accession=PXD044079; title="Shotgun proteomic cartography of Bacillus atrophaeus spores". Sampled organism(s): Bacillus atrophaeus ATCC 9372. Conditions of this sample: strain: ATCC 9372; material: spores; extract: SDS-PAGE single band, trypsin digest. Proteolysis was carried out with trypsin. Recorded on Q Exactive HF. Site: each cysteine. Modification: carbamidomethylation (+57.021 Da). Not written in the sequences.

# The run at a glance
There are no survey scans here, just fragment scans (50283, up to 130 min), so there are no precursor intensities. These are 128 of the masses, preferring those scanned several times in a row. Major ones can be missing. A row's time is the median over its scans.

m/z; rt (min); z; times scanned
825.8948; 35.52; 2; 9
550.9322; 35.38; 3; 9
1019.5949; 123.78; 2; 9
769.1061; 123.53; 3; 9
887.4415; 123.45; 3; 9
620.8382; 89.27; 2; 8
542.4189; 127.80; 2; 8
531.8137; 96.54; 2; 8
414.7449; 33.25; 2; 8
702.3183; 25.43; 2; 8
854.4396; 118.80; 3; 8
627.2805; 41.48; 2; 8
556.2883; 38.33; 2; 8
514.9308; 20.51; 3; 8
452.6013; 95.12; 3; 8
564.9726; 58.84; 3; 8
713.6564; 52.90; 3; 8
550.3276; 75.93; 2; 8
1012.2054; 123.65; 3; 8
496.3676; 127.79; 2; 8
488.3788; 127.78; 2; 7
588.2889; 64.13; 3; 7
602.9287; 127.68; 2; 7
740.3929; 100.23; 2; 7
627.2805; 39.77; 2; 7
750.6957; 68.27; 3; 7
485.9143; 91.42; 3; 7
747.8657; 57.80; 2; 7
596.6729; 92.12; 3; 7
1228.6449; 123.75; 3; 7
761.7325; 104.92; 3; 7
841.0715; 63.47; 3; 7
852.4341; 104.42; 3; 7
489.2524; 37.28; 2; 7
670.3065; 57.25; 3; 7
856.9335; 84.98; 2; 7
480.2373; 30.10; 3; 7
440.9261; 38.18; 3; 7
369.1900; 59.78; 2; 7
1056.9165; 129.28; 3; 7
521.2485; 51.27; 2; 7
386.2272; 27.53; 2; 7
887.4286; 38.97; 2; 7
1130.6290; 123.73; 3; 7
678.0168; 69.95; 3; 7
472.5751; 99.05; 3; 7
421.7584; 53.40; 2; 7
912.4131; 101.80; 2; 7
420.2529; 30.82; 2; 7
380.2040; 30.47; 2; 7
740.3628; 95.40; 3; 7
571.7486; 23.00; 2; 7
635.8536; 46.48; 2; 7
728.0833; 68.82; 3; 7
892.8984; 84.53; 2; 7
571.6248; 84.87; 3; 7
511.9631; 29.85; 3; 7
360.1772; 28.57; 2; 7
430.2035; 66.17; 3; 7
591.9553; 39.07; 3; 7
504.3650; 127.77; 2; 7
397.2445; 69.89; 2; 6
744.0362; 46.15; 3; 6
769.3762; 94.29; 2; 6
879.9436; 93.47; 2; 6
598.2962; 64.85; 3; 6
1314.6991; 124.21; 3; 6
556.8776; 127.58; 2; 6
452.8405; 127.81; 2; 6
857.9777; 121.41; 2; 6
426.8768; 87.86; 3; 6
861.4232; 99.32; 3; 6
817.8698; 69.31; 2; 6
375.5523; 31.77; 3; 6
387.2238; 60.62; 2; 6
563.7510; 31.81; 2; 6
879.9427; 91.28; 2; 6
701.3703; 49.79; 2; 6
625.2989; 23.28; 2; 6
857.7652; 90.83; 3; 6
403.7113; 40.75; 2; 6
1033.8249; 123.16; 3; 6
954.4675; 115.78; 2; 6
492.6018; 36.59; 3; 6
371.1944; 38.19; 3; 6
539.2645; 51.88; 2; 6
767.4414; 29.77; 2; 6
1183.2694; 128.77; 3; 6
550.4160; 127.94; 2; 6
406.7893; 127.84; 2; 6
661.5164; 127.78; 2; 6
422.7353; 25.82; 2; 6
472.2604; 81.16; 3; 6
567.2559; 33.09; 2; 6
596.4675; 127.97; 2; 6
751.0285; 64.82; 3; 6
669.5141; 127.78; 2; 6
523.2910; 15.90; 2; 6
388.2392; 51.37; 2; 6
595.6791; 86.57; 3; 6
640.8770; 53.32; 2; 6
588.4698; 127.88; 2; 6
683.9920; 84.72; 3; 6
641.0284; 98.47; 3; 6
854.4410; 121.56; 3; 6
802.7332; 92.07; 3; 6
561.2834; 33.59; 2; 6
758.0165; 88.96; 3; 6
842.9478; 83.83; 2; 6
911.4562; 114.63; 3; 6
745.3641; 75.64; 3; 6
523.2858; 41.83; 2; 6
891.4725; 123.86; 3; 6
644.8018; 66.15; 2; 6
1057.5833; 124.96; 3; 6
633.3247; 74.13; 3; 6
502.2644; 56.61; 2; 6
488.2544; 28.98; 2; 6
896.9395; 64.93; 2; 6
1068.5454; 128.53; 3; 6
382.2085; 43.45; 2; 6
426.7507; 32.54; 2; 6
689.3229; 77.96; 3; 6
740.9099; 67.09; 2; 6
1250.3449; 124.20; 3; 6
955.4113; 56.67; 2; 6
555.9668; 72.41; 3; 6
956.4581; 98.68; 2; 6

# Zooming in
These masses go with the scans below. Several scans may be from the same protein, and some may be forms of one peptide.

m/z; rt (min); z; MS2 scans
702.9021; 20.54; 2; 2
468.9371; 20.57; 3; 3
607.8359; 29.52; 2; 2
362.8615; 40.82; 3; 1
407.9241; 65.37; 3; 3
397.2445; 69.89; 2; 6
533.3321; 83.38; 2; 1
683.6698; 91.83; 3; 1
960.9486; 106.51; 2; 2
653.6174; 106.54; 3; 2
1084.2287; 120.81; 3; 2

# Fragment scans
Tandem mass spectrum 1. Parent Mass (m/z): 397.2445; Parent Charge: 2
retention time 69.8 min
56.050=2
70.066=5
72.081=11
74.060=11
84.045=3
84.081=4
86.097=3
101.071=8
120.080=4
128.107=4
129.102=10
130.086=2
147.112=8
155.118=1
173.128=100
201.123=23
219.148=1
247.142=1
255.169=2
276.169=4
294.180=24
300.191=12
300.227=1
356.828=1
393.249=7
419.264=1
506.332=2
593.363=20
Marked peaks: 147.112 [y1]; 294.180 [y2]; 393.249 [y3]; 506.332 [y4]; 593.363 [y5]; 201.123 [b2]; 129.102 [y1-H2O]; 130.086 [y1-NH3]; 276.169 [y2-H2O]; 74.060 [a1]; 173.128 [a2]; 219.148 [int(VF-CO)]; 247.142 [int(VF)]; 300.191 [int(VSL)]; 72.081 [immonium V]; 84.081 [immonium K-NH3]; 86.097 [immonium L/I]; 120.080 [immonium F]
Sequence: TVSLVFK
Probability correct: 99%
Other possibilities: -

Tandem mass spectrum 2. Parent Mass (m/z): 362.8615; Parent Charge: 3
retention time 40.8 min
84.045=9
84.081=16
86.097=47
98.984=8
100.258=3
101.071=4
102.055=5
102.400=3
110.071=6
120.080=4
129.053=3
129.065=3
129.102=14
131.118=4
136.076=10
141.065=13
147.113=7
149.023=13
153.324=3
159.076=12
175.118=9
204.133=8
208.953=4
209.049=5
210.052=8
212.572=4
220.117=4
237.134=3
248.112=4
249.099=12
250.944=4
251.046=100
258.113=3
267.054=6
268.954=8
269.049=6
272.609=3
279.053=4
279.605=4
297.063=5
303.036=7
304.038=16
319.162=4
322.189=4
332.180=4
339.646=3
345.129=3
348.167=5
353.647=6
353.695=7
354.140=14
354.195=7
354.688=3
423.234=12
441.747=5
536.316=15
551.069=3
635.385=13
Marked peaks: 175.118 [y1]; 322.189 [y2]; 423.234 [y3]; 536.316 [y4]; 635.385 [y5]; 441.747 [y7-H2O++]; 159.076 [a2]; 84.045 [immonium E-H2O]; 86.097 [immonium L/I]; 101.071 [immonium Q]; 102.055 [immonium E]; 110.071 [immonium H]; 120.080 [immonium F]
Sequence: GEQHVITFR
Probability correct: 99%
Other possibilities: -

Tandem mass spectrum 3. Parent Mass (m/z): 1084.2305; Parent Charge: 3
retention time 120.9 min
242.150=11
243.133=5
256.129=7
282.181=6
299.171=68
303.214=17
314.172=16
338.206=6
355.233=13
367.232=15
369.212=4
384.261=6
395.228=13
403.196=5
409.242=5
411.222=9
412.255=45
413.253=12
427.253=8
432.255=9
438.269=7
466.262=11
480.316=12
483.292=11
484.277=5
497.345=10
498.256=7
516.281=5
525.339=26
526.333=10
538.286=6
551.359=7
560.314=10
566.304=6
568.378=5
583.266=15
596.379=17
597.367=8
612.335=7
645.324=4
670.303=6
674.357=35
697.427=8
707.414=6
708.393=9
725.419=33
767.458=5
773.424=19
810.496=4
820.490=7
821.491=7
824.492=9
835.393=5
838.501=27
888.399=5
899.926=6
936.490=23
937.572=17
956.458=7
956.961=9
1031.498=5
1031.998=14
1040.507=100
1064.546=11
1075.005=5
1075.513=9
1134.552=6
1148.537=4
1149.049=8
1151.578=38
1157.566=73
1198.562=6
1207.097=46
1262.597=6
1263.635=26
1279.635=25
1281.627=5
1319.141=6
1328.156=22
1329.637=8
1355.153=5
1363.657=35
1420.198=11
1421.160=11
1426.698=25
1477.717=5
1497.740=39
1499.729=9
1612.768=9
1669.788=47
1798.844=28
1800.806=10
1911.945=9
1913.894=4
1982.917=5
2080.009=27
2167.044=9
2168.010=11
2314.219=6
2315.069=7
Marked peaks: 303.214 [y2]; 432.255 [y3]; 560.314 [y4]; 674.357 [y5]; 773.424 [y6]; 936.490 [y7]; 1064.546 [y8]; 1151.578 [y9]; 1279.635 [y10]; 1426.698 [y11]; 1497.740 [y12]; 1612.768 [y13]; 1669.788 [y14]; 835.393 [y14++]; 1798.844 [y15]; 899.926 [y15++]; 956.458 [y16++]; 2080.009 [y18]; 1040.507 [y18++]; 2167.044 [y19]; 1157.566 [y20++]; 1207.097 [y21++]; 1263.635 [y22++]; 1328.156 [y23++]; 299.171 [b3]; 412.255 [b4]; 525.339 [b5]; 596.379 [b6]; 725.419 [b7]; 838.501 [b8]; 937.572 [b9]; 1134.552 [y9-NH3]; 1031.498 [y18-H2O++]; 1031.998 [y18-NH3++]; 1075.513 [y19-NH3++]; 1149.049 [y20-NH3++]; 1319.141 [y23-H2O++]; 1355.153 [y24-NH3++]; 395.228 [b4-NH3]; 707.414 [b7-H2O]; 708.393 [b7-NH3]; 820.490 [b8-H2O]; 384.261 [a4]; 497.345 [a5]; 568.378 [a6]; 697.427 [a7]; 242.150 [int(LQ)]; 243.133 [int(EL)]; 256.129 [int(SPA)]; 282.181 [int(PAL)]; 314.172 [int(LAE)]; 355.233 [int(LQL)]; 369.212 [int(SPAL)]; 403.196 [int(FSPA)]; 411.222 [int(PALE)]; 427.253 [int(LLAE)]; 956.961 [y16++ M+1]
Sequence: GLQLLAELVFSPALEGDAFQSQYVNQEKR
Probability correct: 99%
Other possibilities: -

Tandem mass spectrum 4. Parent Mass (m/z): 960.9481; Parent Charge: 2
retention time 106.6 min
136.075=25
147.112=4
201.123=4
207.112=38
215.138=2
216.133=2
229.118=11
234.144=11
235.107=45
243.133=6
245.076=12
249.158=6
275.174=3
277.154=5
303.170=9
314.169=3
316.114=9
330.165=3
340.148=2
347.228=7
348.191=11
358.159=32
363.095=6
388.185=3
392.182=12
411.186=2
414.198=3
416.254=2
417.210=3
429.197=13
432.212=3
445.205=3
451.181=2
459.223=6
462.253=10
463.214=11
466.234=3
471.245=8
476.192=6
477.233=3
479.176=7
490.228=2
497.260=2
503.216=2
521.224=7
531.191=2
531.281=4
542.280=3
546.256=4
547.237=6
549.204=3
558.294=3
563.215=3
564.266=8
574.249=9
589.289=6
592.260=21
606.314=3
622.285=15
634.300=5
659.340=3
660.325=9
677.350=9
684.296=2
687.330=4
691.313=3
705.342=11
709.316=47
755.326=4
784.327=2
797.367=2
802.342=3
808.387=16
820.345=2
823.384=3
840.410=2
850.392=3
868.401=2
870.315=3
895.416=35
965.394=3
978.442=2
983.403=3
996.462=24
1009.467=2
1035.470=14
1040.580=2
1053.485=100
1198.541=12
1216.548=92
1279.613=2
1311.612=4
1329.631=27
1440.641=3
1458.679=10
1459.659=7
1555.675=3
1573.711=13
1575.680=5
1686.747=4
Marked peaks: 147.112 [y1]; 234.144 [y2]; 347.228 [y3]; 462.253 [y4]; 622.285 [y5]; 709.316 [y6]; 808.387 [y7]; 895.416 [y8]; 996.462 [y9]; 1053.485 [y10]; 1216.548 [y11]; 1329.631 [y12]; 1458.679 [y13]; 1573.711 [y14]; 235.107 [b2]; 348.191 [b3]; 463.214 [b4]; 592.260 [b5]; 705.342 [b6]; 868.401 [b7]; 216.133 [y2-H2O]; 691.313 [y6-H2O]; 1035.470 [y10-H2O]; 1198.541 [y11-H2O]; 1311.612 [y12-H2O]; 445.205 [b4-H2O]; 574.249 [b5-H2O]; 687.330 [b6-H2O]; 850.392 [b7-H2O]; 207.112 [a2]; 564.266 [a5]; 677.350 [a6]; 840.410 [a7]; 201.123 [int(LS)]; 215.138 [int(EL-CO)]; 229.118 [int(LD)]; 243.133 [int(EL)]; 245.076 [int(DE)]; 249.158 [int(YL-CO)]; 277.154 [int(YL)]; 340.148 [int(LDE-H2O)]; 358.159 [int(LDE)]; 363.095 [int(SCD)]; 392.182 [int(YLD)]; 471.245 [int(LDEL)]; 521.224 [int(YLDE)]; 136.075 [immonium Y]
Sequence: AYLDELYGTSVSCDLSK
Probability correct: 99%
Other possibilities: -

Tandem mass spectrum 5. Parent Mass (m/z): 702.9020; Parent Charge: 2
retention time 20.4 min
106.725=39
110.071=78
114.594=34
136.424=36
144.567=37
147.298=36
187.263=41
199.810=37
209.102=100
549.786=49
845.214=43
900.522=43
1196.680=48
Marked peaks: 1196.680 [y11]; 209.102 [b2]; 900.522 [b9]; 110.071 [immonium H]
Sequence: HAGLTAHIVKTEK
Probability correct: 60%
Other possibilities: -

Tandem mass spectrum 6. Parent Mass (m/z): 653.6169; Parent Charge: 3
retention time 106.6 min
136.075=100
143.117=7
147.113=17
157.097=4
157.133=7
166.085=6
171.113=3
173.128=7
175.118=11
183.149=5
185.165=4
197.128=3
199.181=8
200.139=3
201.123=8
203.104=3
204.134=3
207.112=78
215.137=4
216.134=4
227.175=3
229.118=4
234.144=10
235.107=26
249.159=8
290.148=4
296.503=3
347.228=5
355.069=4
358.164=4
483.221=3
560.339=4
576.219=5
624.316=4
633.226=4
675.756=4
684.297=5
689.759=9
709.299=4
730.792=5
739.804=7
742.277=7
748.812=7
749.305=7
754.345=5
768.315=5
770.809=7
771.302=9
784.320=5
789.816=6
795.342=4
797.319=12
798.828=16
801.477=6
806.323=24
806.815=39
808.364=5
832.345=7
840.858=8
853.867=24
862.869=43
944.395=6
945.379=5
Compared with scan 4, this peptide measures about 37.95 Da heavier. The peaks in common include scan 4's b2, y1, y2 and y3.
Marked peaks: 147.113 [y1]; 234.144 [y2]; 347.228 [y3]; 684.297 [y12++]; 748.812 [y13++]; 806.323 [y14++]; 862.869 [y15++]; 944.395 [y16++]; 235.107 [b2]; 216.134 [y2-H2O]; 739.804 [y13-H2O++]; 797.319 [y14-H2O++]; 853.867 [y15-H2O++]; 207.112 [a2]; 173.128 [int(LS-CO)]; 201.123 [int(LS)]; 229.118 [int(LD)]; 136.075 [immonium Y]
Sequence: AYLDELYGTSVSCDLSK plus a calcium ion in place of two protons (+37.947 Da), site not determined
Probability correct: 90%
Other possibilities: -

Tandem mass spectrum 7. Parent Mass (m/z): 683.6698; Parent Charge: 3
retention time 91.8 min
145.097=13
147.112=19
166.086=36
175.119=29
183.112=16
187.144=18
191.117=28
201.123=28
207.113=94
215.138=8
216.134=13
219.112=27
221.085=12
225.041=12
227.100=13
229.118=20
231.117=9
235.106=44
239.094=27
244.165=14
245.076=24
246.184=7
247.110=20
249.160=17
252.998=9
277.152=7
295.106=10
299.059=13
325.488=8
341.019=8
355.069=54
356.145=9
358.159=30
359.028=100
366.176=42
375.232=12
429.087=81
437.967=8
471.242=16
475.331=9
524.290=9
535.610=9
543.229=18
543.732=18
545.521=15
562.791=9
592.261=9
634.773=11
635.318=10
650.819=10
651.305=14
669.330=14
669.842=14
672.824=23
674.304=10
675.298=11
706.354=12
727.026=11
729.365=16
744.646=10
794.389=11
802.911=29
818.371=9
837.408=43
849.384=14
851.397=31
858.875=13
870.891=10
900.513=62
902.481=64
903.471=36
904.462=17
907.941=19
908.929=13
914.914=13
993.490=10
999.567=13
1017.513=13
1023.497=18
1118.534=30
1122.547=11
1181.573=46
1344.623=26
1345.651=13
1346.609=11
Compared with scan 4, this peptide measures about 128.11 Da heavier. Recurring here: that scan's b2, b5 and y1. Shifted by that mass: scan 4's y6 to 837.408 (y7 here), y10 to 1181.573 (y11 here).
Marked peaks: 147.112 [y1]; 837.408 [y7]; 1023.497 [y9]; 1181.573 [y11]; 1344.623 [y12]; 672.824 [y12++]; 729.365 [y13++]; 851.397 [y15++]; 907.941 [y16++]; 235.106 [b2]; 592.261 [b5]; 207.113 [a2]; 358.159 [int(LDE)]; 471.242 [int(LDEL)]
Sequence: AYLDELYGTSVSCDLSKK
Probability correct: 99%
Other possibilities: -

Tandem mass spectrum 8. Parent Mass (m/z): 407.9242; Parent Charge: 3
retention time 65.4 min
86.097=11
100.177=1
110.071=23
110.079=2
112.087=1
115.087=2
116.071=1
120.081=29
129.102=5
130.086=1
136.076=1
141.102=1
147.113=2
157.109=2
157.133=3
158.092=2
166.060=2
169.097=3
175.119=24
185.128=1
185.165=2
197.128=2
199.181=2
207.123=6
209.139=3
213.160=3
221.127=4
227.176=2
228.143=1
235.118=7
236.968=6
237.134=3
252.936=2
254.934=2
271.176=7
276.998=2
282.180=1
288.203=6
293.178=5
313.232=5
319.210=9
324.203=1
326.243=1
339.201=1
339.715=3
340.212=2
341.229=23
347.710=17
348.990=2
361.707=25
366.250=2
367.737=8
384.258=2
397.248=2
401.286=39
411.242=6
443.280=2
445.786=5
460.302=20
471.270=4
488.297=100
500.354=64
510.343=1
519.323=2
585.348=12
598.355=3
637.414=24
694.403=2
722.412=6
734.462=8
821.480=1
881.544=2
Marked peaks: 175.119 [y1]; 288.203 [y2]; 401.286 [y3]; 500.354 [y4]; 637.414 [y5]; 319.210 [y5++]; 734.462 [y6]; 367.737 [y6++]; 228.143 [b2]; 341.229 [b3]; 488.297 [b4]; 585.348 [b5]; 293.178 [b5++]; 722.412 [b6]; 361.707 [b6++]; 821.480 [b7]; 411.242 [b7++]; 157.109 [y1-H2O]; 158.092 [y1-NH3]; 271.176 [y2-NH3]; 384.258 [y3-NH3]; 324.203 [b3-NH3]; 471.270 [b4-NH3]; 313.232 [a3]; 460.302 [a4]; 157.133 [int(AL-CO)]; 185.128 [int(AL)]; 185.165 [int(VL-CO)]; 199.181 [int(LL-CO)]; 207.123 [int(PH-CO)]; 209.139 [int(HV-CO)]; 213.160 [int(VL)]; 227.176 [int(LL)]; 235.118 [int(PH)]; 237.134 [int(HV)]; 326.243 [int(VLL)]; 86.097 [immonium L/I]; 110.071 [immonium H]; 112.087 [immonium R-NH3]; 120.081 [immonium F]
Sequence: RALFPHVLLR
Probability correct: 99%
Other possibilities: -

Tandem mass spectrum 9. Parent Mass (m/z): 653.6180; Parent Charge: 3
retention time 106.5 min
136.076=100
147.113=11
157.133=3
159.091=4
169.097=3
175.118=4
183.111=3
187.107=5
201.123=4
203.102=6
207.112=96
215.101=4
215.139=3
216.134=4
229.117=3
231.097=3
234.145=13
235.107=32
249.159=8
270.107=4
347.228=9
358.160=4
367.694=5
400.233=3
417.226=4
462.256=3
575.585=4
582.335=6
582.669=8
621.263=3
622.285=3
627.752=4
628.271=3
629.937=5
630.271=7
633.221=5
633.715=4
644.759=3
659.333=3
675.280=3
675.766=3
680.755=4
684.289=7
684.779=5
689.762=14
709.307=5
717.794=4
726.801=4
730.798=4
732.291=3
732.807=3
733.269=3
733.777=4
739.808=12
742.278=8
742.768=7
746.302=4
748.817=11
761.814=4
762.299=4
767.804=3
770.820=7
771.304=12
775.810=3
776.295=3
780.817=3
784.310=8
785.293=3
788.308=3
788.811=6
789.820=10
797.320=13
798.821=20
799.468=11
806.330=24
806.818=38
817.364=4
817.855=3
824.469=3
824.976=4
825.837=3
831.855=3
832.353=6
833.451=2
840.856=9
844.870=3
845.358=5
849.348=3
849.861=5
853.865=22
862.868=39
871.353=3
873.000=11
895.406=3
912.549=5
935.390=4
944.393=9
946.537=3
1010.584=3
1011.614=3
Marked peaks: none
Sequence: no reliable match

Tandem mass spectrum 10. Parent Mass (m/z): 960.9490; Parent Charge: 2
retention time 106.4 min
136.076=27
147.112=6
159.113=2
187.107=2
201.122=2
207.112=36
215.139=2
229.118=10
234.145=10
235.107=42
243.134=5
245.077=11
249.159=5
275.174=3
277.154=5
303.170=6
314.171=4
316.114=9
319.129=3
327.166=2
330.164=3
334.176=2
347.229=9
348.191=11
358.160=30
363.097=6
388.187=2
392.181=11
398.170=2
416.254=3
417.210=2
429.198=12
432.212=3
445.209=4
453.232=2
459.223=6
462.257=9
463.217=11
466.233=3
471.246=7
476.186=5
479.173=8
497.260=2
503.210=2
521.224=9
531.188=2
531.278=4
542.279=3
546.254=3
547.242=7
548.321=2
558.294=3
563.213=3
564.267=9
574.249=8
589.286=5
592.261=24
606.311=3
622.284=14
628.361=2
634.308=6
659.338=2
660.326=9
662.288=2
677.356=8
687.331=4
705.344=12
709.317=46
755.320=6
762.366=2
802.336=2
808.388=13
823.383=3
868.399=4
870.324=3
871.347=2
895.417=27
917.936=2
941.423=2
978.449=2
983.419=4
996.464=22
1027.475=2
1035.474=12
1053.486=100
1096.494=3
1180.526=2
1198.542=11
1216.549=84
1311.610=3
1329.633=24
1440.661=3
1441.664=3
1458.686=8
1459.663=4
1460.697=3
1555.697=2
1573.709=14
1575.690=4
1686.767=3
Same precursor as scan 4 and at about the same time. Recurring here: that scan's y7, y8, y9, y10, y11, y12, y13 and y14.
Marked peaks: 147.112 [y1]; 234.145 [y2]; 347.229 [y3]; 462.257 [y4]; 622.284 [y5]; 709.317 [y6]; 808.388 [y7]; 895.417 [y8]; 996.464 [y9]; 1053.486 [y10]; 1216.549 [y11]; 1329.633 [y12]; 1458.686 [y13]; 1573.709 [y14]; 235.107 [b2]; 348.191 [b3]; 463.217 [b4]; 592.261 [b5]; 705.344 [b6]; 868.399 [b7]; 978.449 [y9-H2O]; 1035.474 [y10-H2O]; 1198.542 [y11-H2O]; 1311.610 [y12-H2O]; 1440.661 [y13-H2O]; 1441.664 [y13-NH3]; 1555.697 [y14-H2O]; 445.209 [b4-H2O]; 574.249 [b5-H2O]; 687.331 [b6-H2O]; 207.112 [a2]; 564.267 [a5]; 159.113 [int(SV-CO)]; 187.107 [int(SV)]; 201.122 [int(LS)]; 215.139 [int(EL-CO)]; 229.118 [int(LD)]; 243.134 [int(EL)]; 245.077 [int(DE)]; 249.159 [int(YL-CO)]; 277.154 [int(YL)]; 334.176 [int(LYG)]; 358.160 [int(LDE)]; 363.097 [int(SCD)]; 392.181 [int(YLD)]; 471.246 [int(LDEL)]; 521.224 [int(YLDE)]; 136.076 [immonium Y]
Sequence: AYLDELYGTSVSCDLSK
Probability correct: 99%
Other possibilities: -

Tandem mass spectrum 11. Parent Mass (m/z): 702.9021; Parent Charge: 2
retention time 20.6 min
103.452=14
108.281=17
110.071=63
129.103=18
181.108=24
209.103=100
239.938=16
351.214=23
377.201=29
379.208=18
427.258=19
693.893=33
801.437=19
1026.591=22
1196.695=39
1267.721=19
Marked peaks: 377.201 [y3]; 1026.591 [y9]; 1196.695 [y11]; 1267.721 [y12]; 209.103 [b2]; 379.208 [b4]; 801.437 [b8]; 129.103 [y1-H2O]; 181.108 [a2]; 351.214 [a4]; 693.893 [p-H2O++]; 110.071 [immonium H]
Sequence: HAGLTAHIVKTEK
Probability correct: 90%
Other possibilities: -

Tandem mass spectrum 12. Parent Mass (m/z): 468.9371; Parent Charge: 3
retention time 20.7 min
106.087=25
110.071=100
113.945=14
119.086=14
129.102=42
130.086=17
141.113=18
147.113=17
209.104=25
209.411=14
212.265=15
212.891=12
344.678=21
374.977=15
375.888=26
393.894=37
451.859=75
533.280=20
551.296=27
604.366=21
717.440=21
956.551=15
Marked peaks: 147.113 [y1]; 604.366 [y5]; 717.440 [y6]; 209.104 [b2]; 551.296 [b6]; 344.678 [b7++]; 129.102 [y1-H2O]; 130.086 [y1-NH3]; 533.280 [b6-H2O]; 110.071 [immonium H]
Sequence: HAGLTAHIVKTEK
Probability correct: 90%
Other possibilities: -

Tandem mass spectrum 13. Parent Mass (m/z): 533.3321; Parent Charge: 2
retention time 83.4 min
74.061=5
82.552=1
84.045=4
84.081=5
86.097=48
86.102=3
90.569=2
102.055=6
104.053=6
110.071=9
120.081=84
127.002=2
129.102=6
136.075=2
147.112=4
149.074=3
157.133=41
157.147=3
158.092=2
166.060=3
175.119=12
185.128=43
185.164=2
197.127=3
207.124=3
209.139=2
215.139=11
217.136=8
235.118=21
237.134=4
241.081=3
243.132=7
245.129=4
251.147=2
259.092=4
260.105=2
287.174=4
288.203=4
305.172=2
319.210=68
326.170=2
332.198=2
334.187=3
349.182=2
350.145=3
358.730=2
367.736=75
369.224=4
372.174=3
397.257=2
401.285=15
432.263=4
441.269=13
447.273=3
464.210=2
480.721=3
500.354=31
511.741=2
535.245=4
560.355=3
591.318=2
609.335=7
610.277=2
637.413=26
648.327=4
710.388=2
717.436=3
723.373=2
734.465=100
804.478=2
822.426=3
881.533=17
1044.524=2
Against scan 8, the neutral mass is about 156.10 Da lighter. Shared peaks include scan 8's y1, y2, y3, y4, y5, y5++, y6 and y6++. Moved by the same mass: that scan's b3 to 185.128 (b2 here), b4 to 332.198 (b3 here).
Marked peaks: 175.119 [y1]; 288.203 [y2]; 401.285 [y3]; 500.354 [y4]; 637.413 [y5]; 319.210 [y5++]; 734.465 [y6]; 367.736 [y6++]; 881.533 [y7]; 441.269 [y7++]; 185.128 [b2]; 332.198 [b3]; 158.092 [y1-NH3]; 717.436 [y6-NH3]; 157.133 [a2]; 207.124 [int(PH-CO)]; 209.139 [int(HV-CO)]; 235.118 [int(PH)]; 237.134 [int(HV)]; 245.129 [int(FP)]; 334.187 [int(PHV)]; 447.273 [int(PHVL)]; 560.355 [int(PHVLL)]; 86.097 [immonium L/I]; 110.071 [immonium H]; 120.081 [immonium F]
Sequence: ALFPHVLLR
Probability correct: 99%
Other possibilities: -

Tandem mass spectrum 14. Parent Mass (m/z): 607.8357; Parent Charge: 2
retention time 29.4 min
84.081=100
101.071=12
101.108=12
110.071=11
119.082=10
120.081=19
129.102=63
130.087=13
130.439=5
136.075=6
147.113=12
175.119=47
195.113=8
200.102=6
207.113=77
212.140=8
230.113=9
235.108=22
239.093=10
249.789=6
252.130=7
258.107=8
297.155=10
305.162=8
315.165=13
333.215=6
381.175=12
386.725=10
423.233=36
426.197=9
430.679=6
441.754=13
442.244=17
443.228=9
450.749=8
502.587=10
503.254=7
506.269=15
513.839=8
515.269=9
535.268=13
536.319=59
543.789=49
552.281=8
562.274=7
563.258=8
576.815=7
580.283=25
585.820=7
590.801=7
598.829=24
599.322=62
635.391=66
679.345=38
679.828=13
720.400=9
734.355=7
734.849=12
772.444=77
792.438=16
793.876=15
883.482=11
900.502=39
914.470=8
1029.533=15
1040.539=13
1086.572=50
Relative to scan 2, the neutral mass is about 128.09 Da heavier. Recurring here: that scan's y1, y3, y4 and y5.
Marked peaks: 175.119 [y1]; 423.233 [y3]; 536.319 [y4]; 635.391 [y5]; 772.444 [y6]; 386.725 [y6++]; 900.502 [y7]; 450.749 [y7++]; 1029.533 [y8]; 515.269 [y8++]; 1086.572 [y9]; 543.789 [y9++]; 315.165 [b3]; 443.228 [b4]; 580.283 [b5]; 679.345 [b6]; 792.438 [b7]; 1040.539 [b9]; 305.162 [y2-NH3]; 883.482 [y7-NH3]; 441.754 [y7-H2O++]; 442.244 [y7-NH3++]; 506.269 [y8-H2O++]; 535.268 [y9-NH3++]; 297.155 [b3-H2O]; 426.197 [b4-NH3]; 562.274 [b5-H2O]; 563.258 [b5-NH3]; 101.108 [a1]; 598.829 [p-H2O++]; 599.322 [p-NH3++]; 230.113 [int(EQ-CO)]; 258.107 [int(EQ)]; 84.081 [immonium K-NH3]; 101.071 [immonium Q]; 110.071 [immonium H]; 120.081 [immonium F]
Sequence: KGEQHVITFR
Probability correct: 99%
Other possibilities: -

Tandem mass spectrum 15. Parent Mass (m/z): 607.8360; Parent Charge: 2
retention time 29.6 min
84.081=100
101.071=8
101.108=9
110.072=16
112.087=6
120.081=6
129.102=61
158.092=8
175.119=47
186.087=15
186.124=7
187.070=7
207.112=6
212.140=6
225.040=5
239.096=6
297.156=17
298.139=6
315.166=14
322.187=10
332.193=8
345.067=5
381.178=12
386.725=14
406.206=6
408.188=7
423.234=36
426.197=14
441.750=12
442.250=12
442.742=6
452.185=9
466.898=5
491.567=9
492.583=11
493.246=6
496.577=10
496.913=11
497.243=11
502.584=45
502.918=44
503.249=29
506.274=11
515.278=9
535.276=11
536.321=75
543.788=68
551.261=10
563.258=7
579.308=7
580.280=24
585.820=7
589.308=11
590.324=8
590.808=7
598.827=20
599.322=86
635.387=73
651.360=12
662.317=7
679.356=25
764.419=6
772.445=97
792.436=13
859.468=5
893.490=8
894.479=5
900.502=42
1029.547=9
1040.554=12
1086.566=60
The same precursor as scan 14 and at about the same time. The peaks in common include scan 14's y5, y6, y6++, y7, y8, y8++, y9 and y9++.
Marked peaks: 175.119 [y1]; 322.187 [y2]; 423.234 [y3]; 536.321 [y4]; 635.387 [y5]; 772.445 [y6]; 386.725 [y6++]; 900.502 [y7]; 1029.547 [y8]; 515.278 [y8++]; 1086.566 [y9]; 543.788 [y9++]; 186.124 [b2]; 315.166 [b3]; 580.280 [b5]; 679.356 [b6]; 792.436 [b7]; 893.490 [b8]; 1040.554 [b9]; 158.092 [y1-NH3]; 406.206 [y3-NH3]; 441.750 [y7-H2O++]; 506.274 [y8-H2O++]; 535.276 [y9-NH3++]; 297.156 [b3-H2O]; 298.139 [b3-NH3]; 426.197 [b4-NH3]; 563.258 [b5-NH3]; 101.108 [a1]; 651.360 [a6]; 598.827 [p-H2O++]; 599.322 [p-NH3++]; 187.070 [int(GE)]; 452.185 [int(GEQH)]; 84.081 [immonium K-NH3]; 101.071 [immonium Q]; 110.072 [immonium H]; 112.087 [immonium R-NH3]; 120.081 [immonium F]; 442.250 [y7-H2O++ M+1]
Sequence: KGEQHVITFR
Probability correct: 99%
Other possibilities: -

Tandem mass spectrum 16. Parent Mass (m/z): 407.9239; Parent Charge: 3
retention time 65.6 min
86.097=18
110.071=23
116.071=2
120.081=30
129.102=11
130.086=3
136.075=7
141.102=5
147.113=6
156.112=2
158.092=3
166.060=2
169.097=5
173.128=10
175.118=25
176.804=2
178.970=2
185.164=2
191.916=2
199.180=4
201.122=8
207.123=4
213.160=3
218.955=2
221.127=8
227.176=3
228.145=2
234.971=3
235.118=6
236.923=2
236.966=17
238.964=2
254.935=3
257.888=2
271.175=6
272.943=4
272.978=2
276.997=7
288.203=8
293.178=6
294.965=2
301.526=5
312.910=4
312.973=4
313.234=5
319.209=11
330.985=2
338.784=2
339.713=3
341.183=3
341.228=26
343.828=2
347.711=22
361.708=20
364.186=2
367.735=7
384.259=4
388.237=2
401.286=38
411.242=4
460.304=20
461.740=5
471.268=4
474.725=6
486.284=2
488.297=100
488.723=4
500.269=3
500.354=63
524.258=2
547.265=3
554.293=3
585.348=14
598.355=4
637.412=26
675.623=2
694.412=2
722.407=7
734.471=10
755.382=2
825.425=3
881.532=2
Same precursor as scan 8 and at about the same time. The peaks in common include scan 8's y1, y2, y3, y4, y5, y5++, y6 and y6++.
Marked peaks: 175.118 [y1]; 288.203 [y2]; 401.286 [y3]; 500.354 [y4]; 637.412 [y5]; 319.209 [y5++]; 734.471 [y6]; 367.735 [y6++]; 881.532 [y7]; 228.145 [b2]; 341.228 [b3]; 488.297 [b4]; 585.348 [b5]; 293.178 [b5++]; 722.407 [b6]; 361.708 [b6++]; 411.242 [b7++]; 158.092 [y1-NH3]; 271.175 [y2-NH3]; 384.259 [y3-NH3]; 471.268 [b4-NH3]; 313.234 [a3]; 460.304 [a4]; 694.412 [a6]; 185.164 [int(VL-CO)]; 199.180 [int(LL-CO)]; 207.123 [int(PH-CO)]; 213.160 [int(VL)]; 227.176 [int(LL)]; 235.118 [int(PH)]; 86.097 [immonium L/I]; 110.071 [immonium H]; 120.081 [immonium F]
Sequence: RALFPHVLLR
Probability correct: 99%
Other possibilities: -

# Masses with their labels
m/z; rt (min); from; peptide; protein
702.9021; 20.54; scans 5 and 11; HAGLTAHIVKTEK; Metalloprotease (A0ABM5LWT2)
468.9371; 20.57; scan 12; HAGLTAHIVKTEK; Metalloprotease (A0ABM5LWT2)
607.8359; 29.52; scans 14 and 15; KGEQHVITFR; Metalloprotease (A0ABM5LWT2)
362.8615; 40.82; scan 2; GEQHVITFR; Metalloprotease (A0ABM5LWT2)
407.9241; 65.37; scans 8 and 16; RALFPHVLLR; Metalloprotease (A0ABM5LWT2)
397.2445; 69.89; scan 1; TVSLVFK; Metalloprotease (A0ABM5LWT2)
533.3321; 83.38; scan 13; ALFPHVLLR; Metalloprotease (A0ABM5LWT2)
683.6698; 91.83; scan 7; AYLDELYGTSVSCDLSKK; Metalloprotease (A0ABM5LWT2)
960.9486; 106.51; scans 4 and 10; AYLDELYGTSVSCDLSK; Metalloprotease (A0ABM5LWT2)
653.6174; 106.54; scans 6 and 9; AYLDELYGTSVSCDLSK with a calcium ion in place of two protons (+37.947 Da) (unlocalised); Metalloprotease (A0ABM5LWT2)
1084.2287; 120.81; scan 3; GLQLLAELVFSPALEGDAFQSQYVNQEKR; Metalloprotease (A0ABM5LWT2)

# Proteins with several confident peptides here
- Scans 1, 2, 3, 4, 6, 7, 8, 10, 11, 12, 13, 14, 15 and 16: 9 peptides of Metalloprotease (BATR1942_06230, A0ABM5LWT2). These scans cover residues 11-23, 26-32, 45-54, 67-93 and 112-140 of its 426 residues. Scan 5 may belong here too.